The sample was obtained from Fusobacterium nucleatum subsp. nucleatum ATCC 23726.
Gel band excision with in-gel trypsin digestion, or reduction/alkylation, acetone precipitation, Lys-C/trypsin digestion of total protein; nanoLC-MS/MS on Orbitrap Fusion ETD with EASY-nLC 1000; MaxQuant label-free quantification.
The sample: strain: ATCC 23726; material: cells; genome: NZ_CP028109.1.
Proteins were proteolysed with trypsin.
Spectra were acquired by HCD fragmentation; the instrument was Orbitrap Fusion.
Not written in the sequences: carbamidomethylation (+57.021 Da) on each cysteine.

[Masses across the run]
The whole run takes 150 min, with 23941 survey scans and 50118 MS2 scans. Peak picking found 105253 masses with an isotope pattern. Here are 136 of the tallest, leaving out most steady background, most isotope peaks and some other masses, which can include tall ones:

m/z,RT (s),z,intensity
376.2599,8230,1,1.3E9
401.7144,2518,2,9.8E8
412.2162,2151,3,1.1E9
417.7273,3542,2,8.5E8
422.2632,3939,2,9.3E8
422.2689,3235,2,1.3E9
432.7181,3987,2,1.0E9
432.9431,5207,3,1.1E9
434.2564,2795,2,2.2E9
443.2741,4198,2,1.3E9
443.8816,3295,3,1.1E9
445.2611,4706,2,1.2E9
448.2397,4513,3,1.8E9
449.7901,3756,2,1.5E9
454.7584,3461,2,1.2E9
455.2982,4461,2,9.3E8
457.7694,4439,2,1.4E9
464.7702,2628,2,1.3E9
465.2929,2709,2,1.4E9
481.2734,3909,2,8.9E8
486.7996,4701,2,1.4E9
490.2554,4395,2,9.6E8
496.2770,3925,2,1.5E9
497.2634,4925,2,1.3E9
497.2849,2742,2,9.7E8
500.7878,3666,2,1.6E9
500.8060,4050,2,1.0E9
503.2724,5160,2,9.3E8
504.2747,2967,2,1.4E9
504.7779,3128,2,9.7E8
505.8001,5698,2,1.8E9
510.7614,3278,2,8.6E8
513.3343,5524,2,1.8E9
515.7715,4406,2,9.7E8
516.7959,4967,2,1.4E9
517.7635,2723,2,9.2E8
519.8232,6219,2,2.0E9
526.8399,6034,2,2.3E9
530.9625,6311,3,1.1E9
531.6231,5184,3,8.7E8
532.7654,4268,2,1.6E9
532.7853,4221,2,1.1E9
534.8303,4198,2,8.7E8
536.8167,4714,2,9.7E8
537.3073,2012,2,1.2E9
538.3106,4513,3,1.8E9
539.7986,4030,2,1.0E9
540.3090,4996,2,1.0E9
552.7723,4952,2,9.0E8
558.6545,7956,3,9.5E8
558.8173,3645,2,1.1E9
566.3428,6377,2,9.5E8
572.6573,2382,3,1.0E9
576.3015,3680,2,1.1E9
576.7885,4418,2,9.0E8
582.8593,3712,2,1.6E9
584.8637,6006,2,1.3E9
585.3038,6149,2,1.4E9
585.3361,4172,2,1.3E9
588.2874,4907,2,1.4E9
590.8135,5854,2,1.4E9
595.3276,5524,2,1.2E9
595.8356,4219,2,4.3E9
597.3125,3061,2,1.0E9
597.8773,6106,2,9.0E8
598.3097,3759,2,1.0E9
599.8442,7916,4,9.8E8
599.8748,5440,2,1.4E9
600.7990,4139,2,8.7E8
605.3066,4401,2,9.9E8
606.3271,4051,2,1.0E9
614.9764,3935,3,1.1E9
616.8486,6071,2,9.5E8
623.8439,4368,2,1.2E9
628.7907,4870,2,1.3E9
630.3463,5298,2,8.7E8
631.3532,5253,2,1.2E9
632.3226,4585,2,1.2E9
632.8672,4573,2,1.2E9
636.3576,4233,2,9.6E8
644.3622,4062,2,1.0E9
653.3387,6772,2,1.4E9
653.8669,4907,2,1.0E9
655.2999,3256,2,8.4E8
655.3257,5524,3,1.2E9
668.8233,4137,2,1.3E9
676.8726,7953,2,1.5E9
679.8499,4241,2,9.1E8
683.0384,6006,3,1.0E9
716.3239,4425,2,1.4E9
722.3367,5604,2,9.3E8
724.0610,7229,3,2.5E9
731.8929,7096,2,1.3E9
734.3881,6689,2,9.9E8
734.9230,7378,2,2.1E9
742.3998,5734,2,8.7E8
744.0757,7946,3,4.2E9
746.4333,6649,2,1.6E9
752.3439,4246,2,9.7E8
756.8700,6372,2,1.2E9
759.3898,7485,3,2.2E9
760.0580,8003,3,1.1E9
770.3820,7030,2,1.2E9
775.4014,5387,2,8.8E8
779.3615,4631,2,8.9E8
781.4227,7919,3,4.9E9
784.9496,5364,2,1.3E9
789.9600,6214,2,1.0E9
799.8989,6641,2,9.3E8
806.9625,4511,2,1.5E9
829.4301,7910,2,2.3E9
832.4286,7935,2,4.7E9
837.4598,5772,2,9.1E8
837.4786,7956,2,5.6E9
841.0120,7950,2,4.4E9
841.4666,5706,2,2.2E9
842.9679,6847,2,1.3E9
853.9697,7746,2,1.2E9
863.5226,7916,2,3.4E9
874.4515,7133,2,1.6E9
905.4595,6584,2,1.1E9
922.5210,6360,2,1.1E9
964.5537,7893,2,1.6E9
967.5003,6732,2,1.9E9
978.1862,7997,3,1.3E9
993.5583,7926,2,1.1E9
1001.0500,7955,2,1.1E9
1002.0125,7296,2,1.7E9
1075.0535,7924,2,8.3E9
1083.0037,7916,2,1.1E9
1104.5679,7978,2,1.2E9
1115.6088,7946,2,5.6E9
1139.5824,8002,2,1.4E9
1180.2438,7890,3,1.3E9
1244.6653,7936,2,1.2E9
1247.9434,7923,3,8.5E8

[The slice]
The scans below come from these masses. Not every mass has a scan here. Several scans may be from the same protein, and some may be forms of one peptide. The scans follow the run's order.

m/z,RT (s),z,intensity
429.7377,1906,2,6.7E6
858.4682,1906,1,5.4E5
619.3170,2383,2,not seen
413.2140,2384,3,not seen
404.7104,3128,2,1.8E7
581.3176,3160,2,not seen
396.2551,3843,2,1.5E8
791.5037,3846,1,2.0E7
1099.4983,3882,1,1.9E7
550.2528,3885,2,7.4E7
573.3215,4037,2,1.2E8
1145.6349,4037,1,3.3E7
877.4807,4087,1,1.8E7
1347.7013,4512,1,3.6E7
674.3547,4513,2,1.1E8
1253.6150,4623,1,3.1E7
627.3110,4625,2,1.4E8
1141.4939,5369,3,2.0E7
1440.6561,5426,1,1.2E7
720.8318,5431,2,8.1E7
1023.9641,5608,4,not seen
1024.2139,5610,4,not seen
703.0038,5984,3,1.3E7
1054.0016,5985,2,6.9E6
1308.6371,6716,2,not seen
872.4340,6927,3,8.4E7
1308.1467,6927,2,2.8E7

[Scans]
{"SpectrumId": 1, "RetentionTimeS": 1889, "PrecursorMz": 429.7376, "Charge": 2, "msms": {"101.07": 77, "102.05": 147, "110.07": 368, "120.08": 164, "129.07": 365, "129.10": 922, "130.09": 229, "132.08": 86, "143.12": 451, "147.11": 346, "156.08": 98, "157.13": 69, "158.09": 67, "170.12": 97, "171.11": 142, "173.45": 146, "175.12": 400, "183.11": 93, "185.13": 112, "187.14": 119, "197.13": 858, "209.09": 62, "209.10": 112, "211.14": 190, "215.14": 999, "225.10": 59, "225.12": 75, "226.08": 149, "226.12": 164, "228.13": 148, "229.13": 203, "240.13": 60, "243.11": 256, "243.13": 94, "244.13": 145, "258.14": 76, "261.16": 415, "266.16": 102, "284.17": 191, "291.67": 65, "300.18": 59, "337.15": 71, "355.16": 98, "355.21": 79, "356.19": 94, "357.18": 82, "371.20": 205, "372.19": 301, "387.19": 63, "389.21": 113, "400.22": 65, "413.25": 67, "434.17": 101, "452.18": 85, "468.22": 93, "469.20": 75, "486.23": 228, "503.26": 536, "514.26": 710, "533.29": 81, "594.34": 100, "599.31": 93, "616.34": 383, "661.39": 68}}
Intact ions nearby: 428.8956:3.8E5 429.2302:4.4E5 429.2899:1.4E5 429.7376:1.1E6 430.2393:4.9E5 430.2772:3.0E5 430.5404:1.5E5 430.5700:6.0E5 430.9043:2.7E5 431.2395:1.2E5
Fragment matches:
147.11	y1 +K
261.16	y2 +N
389.21	y3 +Q
503.26	y4 +N
616.34	y5 +L
243.13	b2 +EI
129.10	y1-H2O
130.09	y1-NH3
244.13	y2-NH3
371.20	y3-H2O
372.19	y3-NH3
486.23	y4-NH3
599.31	y5-NH3
225.12	b2-H2O
102.05	a1
215.14	a2
356.19	int LNQ
101.07	imm. Q
Potential peptides:
1. EILNQNK (confidence 95%)

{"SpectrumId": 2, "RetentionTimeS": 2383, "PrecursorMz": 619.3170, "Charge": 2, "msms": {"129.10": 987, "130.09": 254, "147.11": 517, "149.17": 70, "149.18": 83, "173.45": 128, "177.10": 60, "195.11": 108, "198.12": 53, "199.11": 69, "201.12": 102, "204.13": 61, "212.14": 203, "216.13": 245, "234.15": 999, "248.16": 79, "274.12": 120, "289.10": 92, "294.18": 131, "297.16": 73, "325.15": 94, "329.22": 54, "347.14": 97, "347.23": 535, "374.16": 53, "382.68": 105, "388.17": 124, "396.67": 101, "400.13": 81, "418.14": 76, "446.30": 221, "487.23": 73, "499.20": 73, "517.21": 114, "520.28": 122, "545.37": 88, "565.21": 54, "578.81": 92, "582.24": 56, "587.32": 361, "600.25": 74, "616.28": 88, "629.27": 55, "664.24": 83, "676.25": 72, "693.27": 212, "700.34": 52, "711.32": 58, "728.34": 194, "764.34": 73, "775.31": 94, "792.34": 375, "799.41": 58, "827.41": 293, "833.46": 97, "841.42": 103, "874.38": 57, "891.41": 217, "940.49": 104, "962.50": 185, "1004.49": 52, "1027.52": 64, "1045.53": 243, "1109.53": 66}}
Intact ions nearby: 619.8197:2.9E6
Fragment matches:
147.11	y1 +K
234.15	y2 +S
347.23	y3 +L
446.30	y4 +V
545.37	y5 +V
833.46	y7 +CQ
962.50	y8 +E
1109.53	y9 +M[Oxidation]
565.21	b4
693.27	b5 +Q
347.14	b5 2+
792.34	b6 +V
396.67	b6 2+
891.41	b7 +V
1004.49	b8 +L
129.10	y1-H2O
130.09	y1-NH3
216.13	y2-H2O
329.22	y3-H2O
1045.53	y9-CH4SO
212.14	b2-CH4SO
629.27	b5-CH4SO
676.25	b5-NH3
728.34	b6-CH4SO
775.31	b6-NH3
827.41	b7-CH4SO
874.38	b7-NH3
940.49	b8-CH4SO
1027.52	b9-CH4SO
764.34	a6
587.32	p-CH4SO 2+
201.12	int LS
289.10	int CQ
388.17	int CQV
400.13	int ECQ-H2O
418.14	int ECQ
487.23	int CQVV
517.21	int ECQV
Potential peptides:
1. KM[Oxidation]ECQVVLSK (confidence 99%)

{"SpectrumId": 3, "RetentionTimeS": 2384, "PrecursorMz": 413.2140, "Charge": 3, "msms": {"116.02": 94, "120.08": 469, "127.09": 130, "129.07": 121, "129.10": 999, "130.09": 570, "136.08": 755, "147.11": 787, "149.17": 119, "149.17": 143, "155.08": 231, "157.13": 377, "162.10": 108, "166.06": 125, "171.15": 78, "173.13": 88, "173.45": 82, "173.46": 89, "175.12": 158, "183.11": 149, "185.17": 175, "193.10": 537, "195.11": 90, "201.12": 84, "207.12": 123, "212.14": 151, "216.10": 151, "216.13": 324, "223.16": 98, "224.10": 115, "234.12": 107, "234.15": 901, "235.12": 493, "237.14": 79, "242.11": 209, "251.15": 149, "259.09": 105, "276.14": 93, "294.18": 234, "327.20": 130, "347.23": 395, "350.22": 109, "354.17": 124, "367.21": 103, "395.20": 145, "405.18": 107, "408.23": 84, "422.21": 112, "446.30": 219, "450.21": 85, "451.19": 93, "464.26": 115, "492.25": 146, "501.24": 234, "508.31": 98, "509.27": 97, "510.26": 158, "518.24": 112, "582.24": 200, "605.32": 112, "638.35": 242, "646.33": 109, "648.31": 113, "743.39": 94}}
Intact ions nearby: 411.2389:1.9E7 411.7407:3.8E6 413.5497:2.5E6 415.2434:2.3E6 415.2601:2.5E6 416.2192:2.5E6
The same neutral mass as scan 2, in a different charge state and at about the same time. Recurring here: that scan's y1, y2, y3 and y4.
Fragment matches:
147.11	y1 +K
234.15	y2 +S
347.23	y3 +L
446.30	y4 +V
276.14	b2 +KM[Oxidation]
405.18	b3 +E
129.10	y1-H2O
130.09	y1-NH3
216.13	y2-H2O
408.23	y7-H2O 2+
212.14	b2-CH4SO
327.20	int QVV
Potential peptides:
1. KM[Oxidation]ECQVVLSK (confidence 99%)

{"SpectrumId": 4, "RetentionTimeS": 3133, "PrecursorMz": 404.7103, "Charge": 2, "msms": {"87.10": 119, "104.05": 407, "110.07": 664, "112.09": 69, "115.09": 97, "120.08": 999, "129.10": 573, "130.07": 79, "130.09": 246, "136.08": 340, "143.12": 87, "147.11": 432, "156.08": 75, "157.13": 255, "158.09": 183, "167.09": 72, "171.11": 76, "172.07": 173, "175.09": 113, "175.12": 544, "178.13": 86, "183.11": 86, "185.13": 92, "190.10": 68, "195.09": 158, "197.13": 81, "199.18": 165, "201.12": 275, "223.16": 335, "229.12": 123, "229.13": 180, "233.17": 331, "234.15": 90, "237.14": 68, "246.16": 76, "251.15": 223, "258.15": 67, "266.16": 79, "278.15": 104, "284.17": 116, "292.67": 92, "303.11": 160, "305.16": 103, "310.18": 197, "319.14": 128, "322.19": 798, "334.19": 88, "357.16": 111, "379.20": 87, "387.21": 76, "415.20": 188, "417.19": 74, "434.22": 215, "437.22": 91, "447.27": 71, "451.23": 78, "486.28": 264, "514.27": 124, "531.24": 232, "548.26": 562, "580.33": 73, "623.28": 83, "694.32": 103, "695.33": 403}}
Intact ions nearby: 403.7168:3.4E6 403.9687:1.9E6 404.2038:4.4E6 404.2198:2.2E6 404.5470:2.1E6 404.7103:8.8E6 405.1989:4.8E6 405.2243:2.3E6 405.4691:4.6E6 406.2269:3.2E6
Fragment matches:
175.12	y1 +R
246.16	y2 +A
434.22	y4 +GM
548.26	y5 +N
695.33	y6 +F
158.09	y1-NH3
229.13	y2-NH3
417.19	y4-NH3
531.24	y5-NH3
415.20	b4-NH3
233.17	a2
303.11	int NGM
319.14	int FNG
104.05	imm. M
112.09	imm. R-NH3
120.08	imm. F
Potential peptides:
1. IFNGMAR (confidence 99%)

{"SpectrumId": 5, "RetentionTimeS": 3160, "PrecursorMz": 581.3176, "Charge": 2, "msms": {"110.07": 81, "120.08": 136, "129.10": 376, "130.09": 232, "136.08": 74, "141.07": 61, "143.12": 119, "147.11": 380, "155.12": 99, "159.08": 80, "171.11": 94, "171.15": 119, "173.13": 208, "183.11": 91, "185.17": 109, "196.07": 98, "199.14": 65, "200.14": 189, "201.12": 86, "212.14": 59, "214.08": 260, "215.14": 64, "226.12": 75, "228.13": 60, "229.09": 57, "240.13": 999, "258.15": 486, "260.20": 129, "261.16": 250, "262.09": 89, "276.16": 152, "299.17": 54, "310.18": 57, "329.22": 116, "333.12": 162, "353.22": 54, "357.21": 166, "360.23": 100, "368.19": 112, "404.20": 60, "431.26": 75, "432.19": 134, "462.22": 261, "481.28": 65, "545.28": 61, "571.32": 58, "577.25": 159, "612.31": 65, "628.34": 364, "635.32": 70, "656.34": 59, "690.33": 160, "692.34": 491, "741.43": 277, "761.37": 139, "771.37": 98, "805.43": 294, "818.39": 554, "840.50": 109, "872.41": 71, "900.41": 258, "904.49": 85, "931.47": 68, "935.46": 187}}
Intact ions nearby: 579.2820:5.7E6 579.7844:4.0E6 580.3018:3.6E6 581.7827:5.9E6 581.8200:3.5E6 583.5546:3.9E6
Fragment matches:
147.11	y1 +K
261.16	y2 +N
360.23	y3 +V
431.26	y4 +A
635.32	y6 +GM[Oxidation]
692.34	y7 +G
805.43	y8 +I
904.49	y9 +V
159.08	b2 +GT
258.15	b3 +V
357.21	b4 +V
129.10	y1-H2O
130.09	y1-NH3
571.32	y6-CH4SO
628.34	y7-CH4SO
741.43	y8-CH4SO
840.50	y9-CH4SO
141.07	b2-H2O
240.13	b3-H2O
329.22	a4
228.13	int IGG
262.09	int GGM[Oxidation]
333.12	int GGM[Oxidation]A
432.19	int M[Oxidation]AVN
Potential peptides:
1. GTVVIGGM[Oxidation]AVNK (confidence 99%)

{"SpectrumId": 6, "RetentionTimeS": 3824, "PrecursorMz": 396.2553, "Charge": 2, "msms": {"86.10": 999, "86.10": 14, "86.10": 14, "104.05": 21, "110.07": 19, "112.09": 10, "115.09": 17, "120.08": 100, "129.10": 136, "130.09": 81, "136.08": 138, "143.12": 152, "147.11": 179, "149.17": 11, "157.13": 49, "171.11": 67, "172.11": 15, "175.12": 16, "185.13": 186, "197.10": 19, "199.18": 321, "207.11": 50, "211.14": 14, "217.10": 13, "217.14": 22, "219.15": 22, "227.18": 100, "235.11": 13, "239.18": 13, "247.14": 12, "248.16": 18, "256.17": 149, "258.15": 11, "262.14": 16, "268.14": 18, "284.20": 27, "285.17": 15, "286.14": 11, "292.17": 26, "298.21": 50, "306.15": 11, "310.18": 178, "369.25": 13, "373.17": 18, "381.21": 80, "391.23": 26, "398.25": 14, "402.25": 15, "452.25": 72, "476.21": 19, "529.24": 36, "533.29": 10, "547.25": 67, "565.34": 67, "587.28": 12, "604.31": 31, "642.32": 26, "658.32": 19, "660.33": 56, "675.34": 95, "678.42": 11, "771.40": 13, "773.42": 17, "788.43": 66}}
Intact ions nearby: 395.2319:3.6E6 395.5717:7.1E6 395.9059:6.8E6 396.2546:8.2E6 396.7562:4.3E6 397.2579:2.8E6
Fragment matches:
147.11	y1 +K
310.18	y2 +Y
381.21	y3 +A
452.25	y4 +A
565.34	y5 +L
678.42	y6 +I
227.18	b2 +II
129.10	y1-H2O
130.09	y1-NH3
292.17	y2-H2O
199.18	a2
157.13	int LA-CO
185.13	int LA
207.11	int AY-CO
235.11	int AY
256.17	int LAA
298.21	int ILA
306.15	int AAY
369.25	int ILAA
86.10	imm. L/I
136.08	imm. Y
Potential peptides:
1. IILAAYK (confidence 99%)

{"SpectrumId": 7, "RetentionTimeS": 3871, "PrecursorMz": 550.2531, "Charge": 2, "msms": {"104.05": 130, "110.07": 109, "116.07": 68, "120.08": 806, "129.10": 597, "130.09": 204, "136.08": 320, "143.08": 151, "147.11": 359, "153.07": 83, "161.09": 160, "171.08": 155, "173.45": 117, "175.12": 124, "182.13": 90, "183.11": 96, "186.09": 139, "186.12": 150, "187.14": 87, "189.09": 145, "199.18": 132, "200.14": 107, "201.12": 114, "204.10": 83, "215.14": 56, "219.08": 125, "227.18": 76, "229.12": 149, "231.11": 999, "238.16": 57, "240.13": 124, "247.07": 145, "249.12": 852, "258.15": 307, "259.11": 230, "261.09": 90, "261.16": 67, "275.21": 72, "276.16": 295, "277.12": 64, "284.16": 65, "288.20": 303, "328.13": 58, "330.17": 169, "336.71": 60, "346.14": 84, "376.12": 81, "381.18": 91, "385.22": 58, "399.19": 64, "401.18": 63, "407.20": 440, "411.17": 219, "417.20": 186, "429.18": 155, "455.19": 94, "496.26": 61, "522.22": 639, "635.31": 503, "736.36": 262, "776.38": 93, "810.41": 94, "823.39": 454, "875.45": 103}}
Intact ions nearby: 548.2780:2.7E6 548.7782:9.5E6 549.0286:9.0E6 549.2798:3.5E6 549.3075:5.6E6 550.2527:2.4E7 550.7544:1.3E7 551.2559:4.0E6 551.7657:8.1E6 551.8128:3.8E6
Fragment matches:
147.11	y1 +K
276.16	y2 +E
407.20	y3 +M
522.22	y4 +D
635.31	y5 +L
736.36	y6 +T
823.39	y7 +S
277.12	b2 +EF
129.10	y1-H2O
130.09	y1-NH3
258.15	y2-H2O
259.11	b2-H2O
346.14	b3-H2O
249.12	a2
161.09	int ST-CO
171.08	int ST-H2O
187.14	int TL-CO
189.09	int ST
201.12	int LD-CO
215.14	int TL
219.08	int DM-CO
229.12	int LD
247.07	int DM
261.09	int ME
330.17	int TLD
376.12	int DME
417.20	int STLD
104.05	imm. M
120.08	imm. F
Potential peptides:
1. EFSTLDMEK (confidence 99%)

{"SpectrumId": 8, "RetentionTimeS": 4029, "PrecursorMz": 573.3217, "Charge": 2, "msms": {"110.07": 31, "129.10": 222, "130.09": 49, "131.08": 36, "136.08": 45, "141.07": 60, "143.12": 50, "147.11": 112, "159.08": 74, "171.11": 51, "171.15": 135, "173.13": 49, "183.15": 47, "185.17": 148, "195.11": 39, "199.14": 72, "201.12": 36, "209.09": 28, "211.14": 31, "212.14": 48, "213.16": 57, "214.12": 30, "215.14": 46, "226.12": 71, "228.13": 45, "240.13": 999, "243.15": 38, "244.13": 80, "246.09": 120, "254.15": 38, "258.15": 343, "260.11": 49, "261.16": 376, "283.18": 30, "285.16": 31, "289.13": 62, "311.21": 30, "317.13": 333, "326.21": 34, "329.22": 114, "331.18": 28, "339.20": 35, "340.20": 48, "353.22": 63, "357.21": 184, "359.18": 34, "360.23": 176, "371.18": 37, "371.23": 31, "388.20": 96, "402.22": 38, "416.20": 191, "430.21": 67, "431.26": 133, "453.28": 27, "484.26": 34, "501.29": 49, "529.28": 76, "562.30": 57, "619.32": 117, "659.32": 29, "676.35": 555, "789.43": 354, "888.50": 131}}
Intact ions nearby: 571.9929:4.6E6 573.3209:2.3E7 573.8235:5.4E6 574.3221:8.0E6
Compared with scan 5, the neutral mass is about 15.99 Da lighter. The peaks in common include that scan's b2, b3, b4, y1, y2, y3 and y4. Shifted by that mass: that scan's y6 to 619.32, y7 to 676.35, y8 to 789.43, y9 to 888.50.
Fragment matches:
147.11	y1 +K
261.16	y2 +N
360.23	y3 +V
431.26	y4 +A
562.30	y5 +M
619.32	y6 +G
676.35	y7 +G
789.43	y8 +I
888.50	y9 +V
159.08	b2 +GT
258.15	b3 +V
357.21	b4 +V
129.10	y1-H2O
130.09	y1-NH3
243.15	y2-H2O
244.13	y2-NH3
659.32	y7-NH3
141.07	b2-H2O
240.13	b3-H2O
339.20	b4-H2O
131.08	a2
329.22	a4
143.12	int IG-CO
171.11	int IG
171.15	int VV-CO
173.13	int TV-CO
185.17	int VI-CO
199.14	int VV
201.12	int TV
213.16	int VI
214.12	int VN
228.13	int IGG
246.09	int GGM
260.11	int GMA
285.16	int AVN
317.13	int GGMA
359.18	int IGGM
416.20	int MAVN
Potential peptides:
1. GTVVIGGMAVNK (confidence 99%)

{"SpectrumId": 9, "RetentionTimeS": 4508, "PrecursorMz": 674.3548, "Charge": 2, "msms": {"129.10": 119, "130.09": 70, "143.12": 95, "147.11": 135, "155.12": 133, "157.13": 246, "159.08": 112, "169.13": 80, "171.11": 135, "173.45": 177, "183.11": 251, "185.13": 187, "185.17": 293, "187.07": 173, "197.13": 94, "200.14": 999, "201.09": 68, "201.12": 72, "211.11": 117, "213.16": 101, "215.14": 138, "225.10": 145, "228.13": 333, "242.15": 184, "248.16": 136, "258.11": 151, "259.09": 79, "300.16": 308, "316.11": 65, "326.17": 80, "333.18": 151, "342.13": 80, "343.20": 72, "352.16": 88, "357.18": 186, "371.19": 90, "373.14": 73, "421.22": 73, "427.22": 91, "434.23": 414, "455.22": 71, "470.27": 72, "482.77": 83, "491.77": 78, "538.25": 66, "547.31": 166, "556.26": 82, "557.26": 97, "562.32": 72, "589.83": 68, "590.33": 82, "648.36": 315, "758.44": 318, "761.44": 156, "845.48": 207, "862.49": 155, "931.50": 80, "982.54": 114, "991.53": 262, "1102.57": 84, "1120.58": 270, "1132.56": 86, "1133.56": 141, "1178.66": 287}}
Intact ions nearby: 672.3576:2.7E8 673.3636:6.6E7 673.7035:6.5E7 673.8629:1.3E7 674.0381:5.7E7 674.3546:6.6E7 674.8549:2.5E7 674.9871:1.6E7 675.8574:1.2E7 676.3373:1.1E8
Fragment matches:
147.11	y1 +K
333.18	y3 +GE
434.23	y4 +T
547.31	y5 +I
648.36	y6 +T
761.44	y7 +L
862.49	y8 +T
991.53	y9 +E
1120.58	y10 +E
228.13	b2 +NL
357.18	b3 +E
129.10	y1-H2O
130.09	y1-NH3
1102.57	y10-H2O
211.11	b2-NH3
200.14	a2
159.08	int TG
187.07	int GE
197.13	int TL-H2O
215.14	int TL
259.09	int EE
Potential peptides:
1. NLEETLTITGEK (confidence 99%)
Looks chimeric with: IADAEGLAVPVHSPVSGAVTK/3 at m/z 673.37, with b2 185.13, y2 248.16, b3 300.16, b4 371.19, b6 557.26, y6 562.32, y8 758.44, y9 845.48, y10 982.54, y12 1178.66

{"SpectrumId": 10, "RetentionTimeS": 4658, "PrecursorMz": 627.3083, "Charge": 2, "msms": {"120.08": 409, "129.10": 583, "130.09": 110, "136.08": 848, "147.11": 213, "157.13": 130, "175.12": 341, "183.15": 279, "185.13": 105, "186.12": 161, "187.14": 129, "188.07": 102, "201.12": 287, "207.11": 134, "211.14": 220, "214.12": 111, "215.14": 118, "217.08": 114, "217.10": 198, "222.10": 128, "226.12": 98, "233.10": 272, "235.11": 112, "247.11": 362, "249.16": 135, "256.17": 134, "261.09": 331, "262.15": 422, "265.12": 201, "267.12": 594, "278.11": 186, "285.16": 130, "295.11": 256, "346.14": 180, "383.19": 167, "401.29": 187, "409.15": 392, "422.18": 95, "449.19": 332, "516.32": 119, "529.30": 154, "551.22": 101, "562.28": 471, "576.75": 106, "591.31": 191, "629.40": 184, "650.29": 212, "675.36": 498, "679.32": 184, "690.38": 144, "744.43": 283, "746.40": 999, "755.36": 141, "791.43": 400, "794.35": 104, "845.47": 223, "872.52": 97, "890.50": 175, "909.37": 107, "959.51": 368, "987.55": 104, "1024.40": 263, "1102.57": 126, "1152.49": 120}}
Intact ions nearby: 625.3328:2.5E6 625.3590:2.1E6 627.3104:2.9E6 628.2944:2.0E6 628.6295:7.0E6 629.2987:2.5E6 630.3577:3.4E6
Fragment matches:
175.12	y1 +R
449.19	y4 +GCG
562.28	y5 +I
675.36	y6 +I
746.40	y7 +A
845.47	y8 +V
959.51	y9 +N
295.11	b2 +MY
409.15	b3 +N
267.12	a2
285.16	int NVA
136.08	imm. Y
Potential peptides:
1. MYNVAIIGCGR (confidence 99%)
Looks chimeric with: MELPIFKDDDKESCR/3 at m/z 628.29, with b2 261.09, y3 422.18, y4 551.22, y5 679.32, y6 794.35, y7 909.37, y8 1024.40, y9 1152.49

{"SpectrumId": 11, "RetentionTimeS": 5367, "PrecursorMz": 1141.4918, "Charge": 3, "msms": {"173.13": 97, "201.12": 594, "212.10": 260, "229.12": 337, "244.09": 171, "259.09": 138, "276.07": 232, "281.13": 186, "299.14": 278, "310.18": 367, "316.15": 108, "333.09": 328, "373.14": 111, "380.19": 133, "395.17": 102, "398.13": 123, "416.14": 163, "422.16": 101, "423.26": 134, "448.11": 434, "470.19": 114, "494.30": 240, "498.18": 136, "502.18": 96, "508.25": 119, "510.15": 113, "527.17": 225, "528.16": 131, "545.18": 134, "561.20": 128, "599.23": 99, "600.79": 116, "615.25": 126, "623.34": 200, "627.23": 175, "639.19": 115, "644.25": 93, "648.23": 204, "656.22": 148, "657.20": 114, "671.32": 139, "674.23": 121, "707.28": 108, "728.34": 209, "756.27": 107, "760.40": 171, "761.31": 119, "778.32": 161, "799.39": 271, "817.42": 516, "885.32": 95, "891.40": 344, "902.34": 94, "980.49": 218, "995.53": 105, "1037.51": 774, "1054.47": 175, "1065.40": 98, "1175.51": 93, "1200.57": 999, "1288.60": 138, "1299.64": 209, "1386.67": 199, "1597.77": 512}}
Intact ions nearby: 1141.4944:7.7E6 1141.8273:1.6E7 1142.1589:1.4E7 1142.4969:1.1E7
Fragment matches:
310.18	y2 +YK
423.26	y3 +L
494.30	y4 +A
623.34	y5 +E
760.40	y6 +H
817.42	y7 +G
980.49	y8 +Y
1037.51	y9 +G
1200.57	y10 +Y
600.79	y10 2+
1299.64	y11 +V
1386.67	y12 +S
1597.77	y14 +PN
799.39	y14 2+
229.12	b2 +VE
644.25	b6
902.34	b8 +EE
1065.40	b9 +Y
498.18	b5-NH3
627.23	b6-NH3
756.27	b7-NH3
885.32	b8-NH3
201.12	a2
212.10	int PN
244.09	int NE
259.09	int EE
276.07	int DC
281.13	int PNS-H2O
299.14	int PNS
316.15	int SID
333.09	int DCG
373.14	int NEE
395.17	int GHEA
416.14	int EGDN
422.16	int EEY
448.11	int DCGD
502.18	int NEEE
Potential peptides:
1. VEGDNEEEYLSIDCGDPNSVYGYGHEALYK (confidence 99%)

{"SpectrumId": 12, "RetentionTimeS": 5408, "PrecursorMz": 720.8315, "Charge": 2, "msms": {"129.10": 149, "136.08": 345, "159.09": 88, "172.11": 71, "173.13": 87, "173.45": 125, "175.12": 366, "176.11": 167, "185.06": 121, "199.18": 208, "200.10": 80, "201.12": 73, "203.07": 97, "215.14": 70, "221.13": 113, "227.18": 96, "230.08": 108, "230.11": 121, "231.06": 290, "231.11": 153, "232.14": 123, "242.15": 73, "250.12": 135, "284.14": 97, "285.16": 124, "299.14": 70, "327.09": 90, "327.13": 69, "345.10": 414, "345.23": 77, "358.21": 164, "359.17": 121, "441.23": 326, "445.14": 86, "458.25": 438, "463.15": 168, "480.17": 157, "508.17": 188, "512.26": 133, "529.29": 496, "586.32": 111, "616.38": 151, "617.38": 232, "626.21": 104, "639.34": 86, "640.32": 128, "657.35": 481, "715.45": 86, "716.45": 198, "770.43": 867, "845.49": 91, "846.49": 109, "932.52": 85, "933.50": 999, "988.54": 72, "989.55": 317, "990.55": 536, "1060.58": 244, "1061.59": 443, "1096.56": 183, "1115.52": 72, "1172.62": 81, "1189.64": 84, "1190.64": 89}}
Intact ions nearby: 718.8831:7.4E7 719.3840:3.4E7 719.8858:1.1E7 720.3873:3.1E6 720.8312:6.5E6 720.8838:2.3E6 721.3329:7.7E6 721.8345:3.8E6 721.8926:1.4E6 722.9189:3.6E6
Fragment matches:
175.12	y1 +R
458.25	y3 +PW
529.29	y4 +A
657.35	y5 +Q
770.43	y6 +L
933.50	y7 +Y
1096.56	y8 +Y
231.06	b2 +DD
345.10	b3 +N
508.17	b4 +Y
441.23	y3-NH3
512.26	y4-NH3
640.32	y5-NH3
327.09	b3-H2O
203.07	a2
480.17	a4
172.11	int QA-CO
200.10	int QA
230.08	int DN
242.15	int LQ
284.14	int PW
299.14	int YY-CO
327.13	int YY
136.08	imm. Y
159.09	imm. W
Potential peptides:
1. DDNYYLQAPWR (confidence 99%)

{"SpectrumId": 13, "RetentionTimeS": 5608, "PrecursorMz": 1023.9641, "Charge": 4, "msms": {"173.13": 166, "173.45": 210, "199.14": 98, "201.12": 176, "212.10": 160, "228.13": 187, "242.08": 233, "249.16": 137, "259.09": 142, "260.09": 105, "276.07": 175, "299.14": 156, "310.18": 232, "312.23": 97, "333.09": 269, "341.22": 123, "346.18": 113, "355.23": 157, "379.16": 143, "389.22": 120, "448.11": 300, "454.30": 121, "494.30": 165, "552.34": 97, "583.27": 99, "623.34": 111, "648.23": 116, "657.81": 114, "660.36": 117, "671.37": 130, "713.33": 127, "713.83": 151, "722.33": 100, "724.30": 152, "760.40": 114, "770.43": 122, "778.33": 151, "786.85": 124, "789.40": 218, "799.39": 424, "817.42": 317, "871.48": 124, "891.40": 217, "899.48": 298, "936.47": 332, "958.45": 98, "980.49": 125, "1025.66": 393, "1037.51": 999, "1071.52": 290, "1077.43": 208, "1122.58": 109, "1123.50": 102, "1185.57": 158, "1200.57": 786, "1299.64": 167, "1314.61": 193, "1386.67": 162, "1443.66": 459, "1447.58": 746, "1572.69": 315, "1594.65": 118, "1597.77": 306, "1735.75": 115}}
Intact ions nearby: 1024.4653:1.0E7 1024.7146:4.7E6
Compared with scan 11, this peptide measures about 670.37 Da heavier. Shared peaks include that scan's y7, y8, y9, y10, y11, y12, y14 and y14 2+. Shifted by that mass: scan 11's b2 to 899.48 (b7 here), b6 to 1314.61 (b11 here), b8 to 1572.69 (b13 here), b9 to 1735.75 (b14 here).
Fragment matches:
310.18	y2 +YK
494.30	y4 +AL
623.34	y5 +E
760.40	y6 +H
817.42	y7 +G
980.49	y8 +Y
1037.51	y9 +G
1200.57	y10 +Y
1299.64	y11 +V
1386.67	y12 +S
1597.77	y14 +PN
799.39	y14 2+
228.13	b2 +IN
671.37	b5 +TWR
770.43	b6 +V
899.48	b7 +E
1071.52	b9 +GD
1185.57	b10 +N
1314.61	b11 +E
657.81	b11 2+
1443.66	b12 +E
722.33	b12 2+
1572.69	b13 +E
786.85	b13 2+
1735.75	b14 +Y
713.33	b12-H2O 2+
778.33	b13-NH3 2+
871.48	a7
173.13	int LS-CO
201.12	int LS
212.10	int PN
259.09	int EE
276.07	int DC
299.14	int PNS
333.09	int DCG
448.11	int DCGD
713.83	b12-H2O 2+ isotope
Potential peptides:
1. INTWRVEGDNEEEYLSIDCGDPNSVYGYGHEALYK (confidence 99%)

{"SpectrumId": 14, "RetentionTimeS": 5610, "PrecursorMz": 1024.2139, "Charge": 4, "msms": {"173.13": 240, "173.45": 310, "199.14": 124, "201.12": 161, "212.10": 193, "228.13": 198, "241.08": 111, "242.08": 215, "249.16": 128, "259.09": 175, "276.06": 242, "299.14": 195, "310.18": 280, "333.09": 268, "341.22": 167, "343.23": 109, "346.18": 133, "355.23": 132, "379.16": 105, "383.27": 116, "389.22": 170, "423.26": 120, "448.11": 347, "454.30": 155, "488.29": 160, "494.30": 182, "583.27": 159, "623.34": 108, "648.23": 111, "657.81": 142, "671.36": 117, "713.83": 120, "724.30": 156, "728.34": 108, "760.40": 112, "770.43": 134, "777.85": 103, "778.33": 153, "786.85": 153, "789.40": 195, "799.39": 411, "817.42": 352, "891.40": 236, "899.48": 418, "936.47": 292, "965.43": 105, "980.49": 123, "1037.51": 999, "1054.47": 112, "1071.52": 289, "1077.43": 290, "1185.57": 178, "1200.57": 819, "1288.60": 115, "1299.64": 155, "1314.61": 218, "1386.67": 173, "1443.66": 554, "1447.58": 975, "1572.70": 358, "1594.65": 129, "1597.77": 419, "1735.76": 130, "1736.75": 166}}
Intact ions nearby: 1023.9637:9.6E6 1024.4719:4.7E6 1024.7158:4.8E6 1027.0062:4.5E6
Fragment matches:
310.18	y2 +YK
423.26	y3 +L
494.30	y4 +A
623.34	y5 +E
760.40	y6 +H
817.42	y7 +G
980.49	y8 +Y
1037.51	y9 +G
1200.57	y10 +Y
1299.64	y11 +V
1386.67	y12 +S
1597.77	y14 +PN
799.39	y14 2+
965.43	y17 2+ +CGD
228.13	b2 +IN
671.36	b5 +TWR
770.43	b6 +V
899.48	b7 +E
1071.52	b9 +GD
1185.57	b10 +N
1314.61	b11 +E
657.81	b11 2+
1443.66	b12 +E
1572.70	b13 +E
786.85	b13 2+
1735.76	b14 +Y
777.85	b13-H2O 2+
778.33	b13-NH3 2+
173.13	int LS-CO
201.12	int LS
212.10	int PN
241.08	int EE-H2O
259.09	int EE
276.06	int DC
299.14	int PNS
333.09	int DCG
448.11	int DCGD
Potential peptides:
1. INTWRVEGDNEEEYLSIDCGDPNSVYGYGHEALYK with an M+1 precursor (confidence 99%)

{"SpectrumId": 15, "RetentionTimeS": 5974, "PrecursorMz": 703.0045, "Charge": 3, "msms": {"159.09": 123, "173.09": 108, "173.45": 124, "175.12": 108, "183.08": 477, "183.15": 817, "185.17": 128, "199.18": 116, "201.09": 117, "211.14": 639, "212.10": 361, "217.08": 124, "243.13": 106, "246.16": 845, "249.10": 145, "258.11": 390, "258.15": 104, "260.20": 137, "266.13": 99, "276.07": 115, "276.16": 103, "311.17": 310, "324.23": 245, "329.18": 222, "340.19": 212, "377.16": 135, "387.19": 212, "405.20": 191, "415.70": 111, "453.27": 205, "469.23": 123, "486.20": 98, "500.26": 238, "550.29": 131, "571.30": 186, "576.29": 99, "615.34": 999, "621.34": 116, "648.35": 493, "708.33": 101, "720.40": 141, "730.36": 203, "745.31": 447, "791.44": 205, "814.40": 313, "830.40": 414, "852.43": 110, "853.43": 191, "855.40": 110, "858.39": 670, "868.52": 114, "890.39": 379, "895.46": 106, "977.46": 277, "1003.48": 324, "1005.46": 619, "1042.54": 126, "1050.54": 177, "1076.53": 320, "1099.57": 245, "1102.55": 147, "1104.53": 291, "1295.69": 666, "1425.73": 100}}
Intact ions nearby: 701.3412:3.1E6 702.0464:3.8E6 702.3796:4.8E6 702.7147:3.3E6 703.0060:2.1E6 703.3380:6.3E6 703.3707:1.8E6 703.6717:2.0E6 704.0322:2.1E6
Fragment matches:
276.16	y2 +EK
405.20	y3 +E
615.34	y5 +PI
730.36	y6 +D
890.39	y7 +C
1003.48	y8 +L
1102.55	y9 +V
745.31	b6
858.39	b7 +L
1005.46	b8 +F
1104.53	b9 +V
258.15	y2-H2O
387.19	y3-H2O
830.40	a7
977.46	a8
1076.53	a9
340.19	int PIE
469.23	int PIEE
486.20	int LCDP
Potential peptides:
1. NNDRMNLFVLCDPIEEK (confidence 99%)

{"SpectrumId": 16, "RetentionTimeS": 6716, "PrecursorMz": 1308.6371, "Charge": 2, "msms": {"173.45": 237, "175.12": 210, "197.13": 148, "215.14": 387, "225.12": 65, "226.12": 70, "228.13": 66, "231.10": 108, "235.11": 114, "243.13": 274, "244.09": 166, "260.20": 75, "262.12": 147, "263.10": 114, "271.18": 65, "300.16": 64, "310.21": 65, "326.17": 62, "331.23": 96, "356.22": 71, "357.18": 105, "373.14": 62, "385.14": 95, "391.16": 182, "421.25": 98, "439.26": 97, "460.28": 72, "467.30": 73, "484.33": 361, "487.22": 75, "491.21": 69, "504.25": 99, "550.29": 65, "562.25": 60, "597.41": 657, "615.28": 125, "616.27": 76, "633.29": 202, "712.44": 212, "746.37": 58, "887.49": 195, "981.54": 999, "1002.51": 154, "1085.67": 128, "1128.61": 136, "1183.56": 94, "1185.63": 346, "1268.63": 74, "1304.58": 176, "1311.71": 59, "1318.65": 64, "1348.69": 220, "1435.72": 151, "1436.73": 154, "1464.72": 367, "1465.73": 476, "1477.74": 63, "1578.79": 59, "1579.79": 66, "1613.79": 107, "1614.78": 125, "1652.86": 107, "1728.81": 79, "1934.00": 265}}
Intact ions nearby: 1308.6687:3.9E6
Fragment matches:
260.20	y2 +IK
331.23	y3 +A
460.28	y4 +E
887.49	y9
1002.51	y10 +D
1311.71	y13 +PLV
263.10	b2 +DF
491.21	b4 +LD
562.25	b5 +A
1304.58	b11
1613.79	b14 +PLV
1728.81	b15 +D
235.11	a2
1614.78	b14 isotope
Potential peptides:
1. DFLDALDENRDPLVDGEAGLEAIK with an M+1 precursor (confidence 90%)

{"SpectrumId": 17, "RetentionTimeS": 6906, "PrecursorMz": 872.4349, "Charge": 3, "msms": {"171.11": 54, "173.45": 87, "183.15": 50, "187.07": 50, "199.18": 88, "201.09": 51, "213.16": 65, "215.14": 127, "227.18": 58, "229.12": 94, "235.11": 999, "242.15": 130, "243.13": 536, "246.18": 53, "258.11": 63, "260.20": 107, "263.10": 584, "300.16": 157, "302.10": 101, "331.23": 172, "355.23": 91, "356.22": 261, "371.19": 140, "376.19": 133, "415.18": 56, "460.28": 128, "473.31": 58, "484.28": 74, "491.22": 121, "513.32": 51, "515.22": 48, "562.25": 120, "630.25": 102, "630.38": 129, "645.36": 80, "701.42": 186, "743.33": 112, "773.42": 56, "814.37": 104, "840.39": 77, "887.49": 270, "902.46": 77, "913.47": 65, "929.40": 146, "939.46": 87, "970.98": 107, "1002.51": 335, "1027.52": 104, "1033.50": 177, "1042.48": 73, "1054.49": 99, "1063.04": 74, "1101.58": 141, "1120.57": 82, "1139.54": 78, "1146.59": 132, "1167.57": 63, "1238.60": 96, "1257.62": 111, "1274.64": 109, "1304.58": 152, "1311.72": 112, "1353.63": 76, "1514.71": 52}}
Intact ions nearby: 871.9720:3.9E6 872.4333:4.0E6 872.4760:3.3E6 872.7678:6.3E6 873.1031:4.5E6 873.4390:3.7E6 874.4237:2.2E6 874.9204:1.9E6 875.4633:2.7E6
Fragment matches:
260.20	y2 +IK
331.23	y3 +A
460.28	y4 +E
630.38	y6 +GL
701.42	y7 +A
887.49	y9 +GE
1002.51	y10 +D
1101.58	y11 +V
1311.72	y13 +PL
913.47	y17 2+
970.98	y18 2+ +D
1027.52	y19 2+ +L
1063.04	y20 2+ +A
1120.57	y21 2+ +D
263.10	b2 +DF
376.19	b3 +L
491.22	b4 +D
562.25	b5 +A
1304.58	b11
1514.71	b13 +PL
235.11	a2
171.11	int GL
187.07	int DA
201.09	int EA
213.16	int LV
229.12	int LD
242.15	int AGL
258.11	int GEA
300.16	int LDA
302.10	int DGE
371.19	int EAGL
415.18	int DALD
515.22	int DENR
Potential peptides:
1. DFLDALDENRDPLVDGEAGLEAIK (confidence 99%)
Looks chimeric with: LELIQLMEQGDQVVK/2 at m/z 871.97, with b2 243.13, y2 246.18, b3 356.22, y4 473.31, y6 645.36, y7 773.42, y8 902.46, y9 1033.50, y10 1146.59, y11 1274.64

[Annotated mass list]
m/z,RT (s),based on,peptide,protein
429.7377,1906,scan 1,EILNQNK,wlbA
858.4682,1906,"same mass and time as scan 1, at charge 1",EILNQNK,wlbA
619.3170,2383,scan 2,KM[Oxidation]ECQVVLSK,wlbA
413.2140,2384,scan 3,KM[Oxidation]ECQVVLSK,wlbA
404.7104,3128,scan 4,IFNGMAR,wlbA
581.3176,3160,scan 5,GTVVIGGM[Oxidation]AVNK,wlbA
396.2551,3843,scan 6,IILAAYK,wlbA
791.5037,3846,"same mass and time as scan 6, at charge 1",IILAAYK,wlbA
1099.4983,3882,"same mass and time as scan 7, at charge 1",EFSTLDMEK,wlbA
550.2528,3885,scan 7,EFSTLDMEK,wlbA
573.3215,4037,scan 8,GTVVIGGMAVNK,wlbA
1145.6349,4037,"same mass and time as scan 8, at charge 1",GTVVIGGMAVNK,wlbA
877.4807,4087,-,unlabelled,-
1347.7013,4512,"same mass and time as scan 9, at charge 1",NLEETLTITGEK,wlbA
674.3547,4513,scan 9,NLEETLTITGEK,wlbA
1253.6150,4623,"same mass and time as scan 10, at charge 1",MYNVAIIGCGR,wlbA
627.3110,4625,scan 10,MYNVAIIGCGR,wlbA
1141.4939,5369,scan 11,VEGDNEEEYLSIDCGDPNSVYGYGHEALYK,wlbA
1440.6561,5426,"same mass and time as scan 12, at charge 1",DDNYYLQAPWR,wlbA
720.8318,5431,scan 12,DDNYYLQAPWR,wlbA
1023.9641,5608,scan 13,INTWRVEGDNEEEYLSIDCGDPNSVYGYGHEALYK,wlbA
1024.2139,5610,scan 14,INTWRVEGDNEEEYLSIDCGDPNSVYGYGHEALYK with an M+1 precursor,wlbA
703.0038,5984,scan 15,NNDRMNLFVLCDPIEEK,wlbA
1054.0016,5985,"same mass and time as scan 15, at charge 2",NNDRMNLFVLCDPIEEK,wlbA
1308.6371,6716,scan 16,DFLDALDENRDPLVDGEAGLEAIK with an M+1 precursor,wlbA
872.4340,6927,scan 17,DFLDALDENRDPLVDGEAGLEAIK,wlbA
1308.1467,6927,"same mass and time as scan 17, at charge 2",DFLDALDENRDPLVDGEAGLEAIK,wlbA

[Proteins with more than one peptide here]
- Scans 1, 2, 3, 4, 5, 6, 7, 8, 9, 10, 11, 12, 13, 14, 15, 16 and 17: 13 peptides of Oxidoreductase, NAD-binding domain protein (wlbA, D5RFG6). These scans cover residues 1-11, 23-39, 50-59, 65-71, 152-158, 164-174, 247-336 and 351-359 of its 359 residues.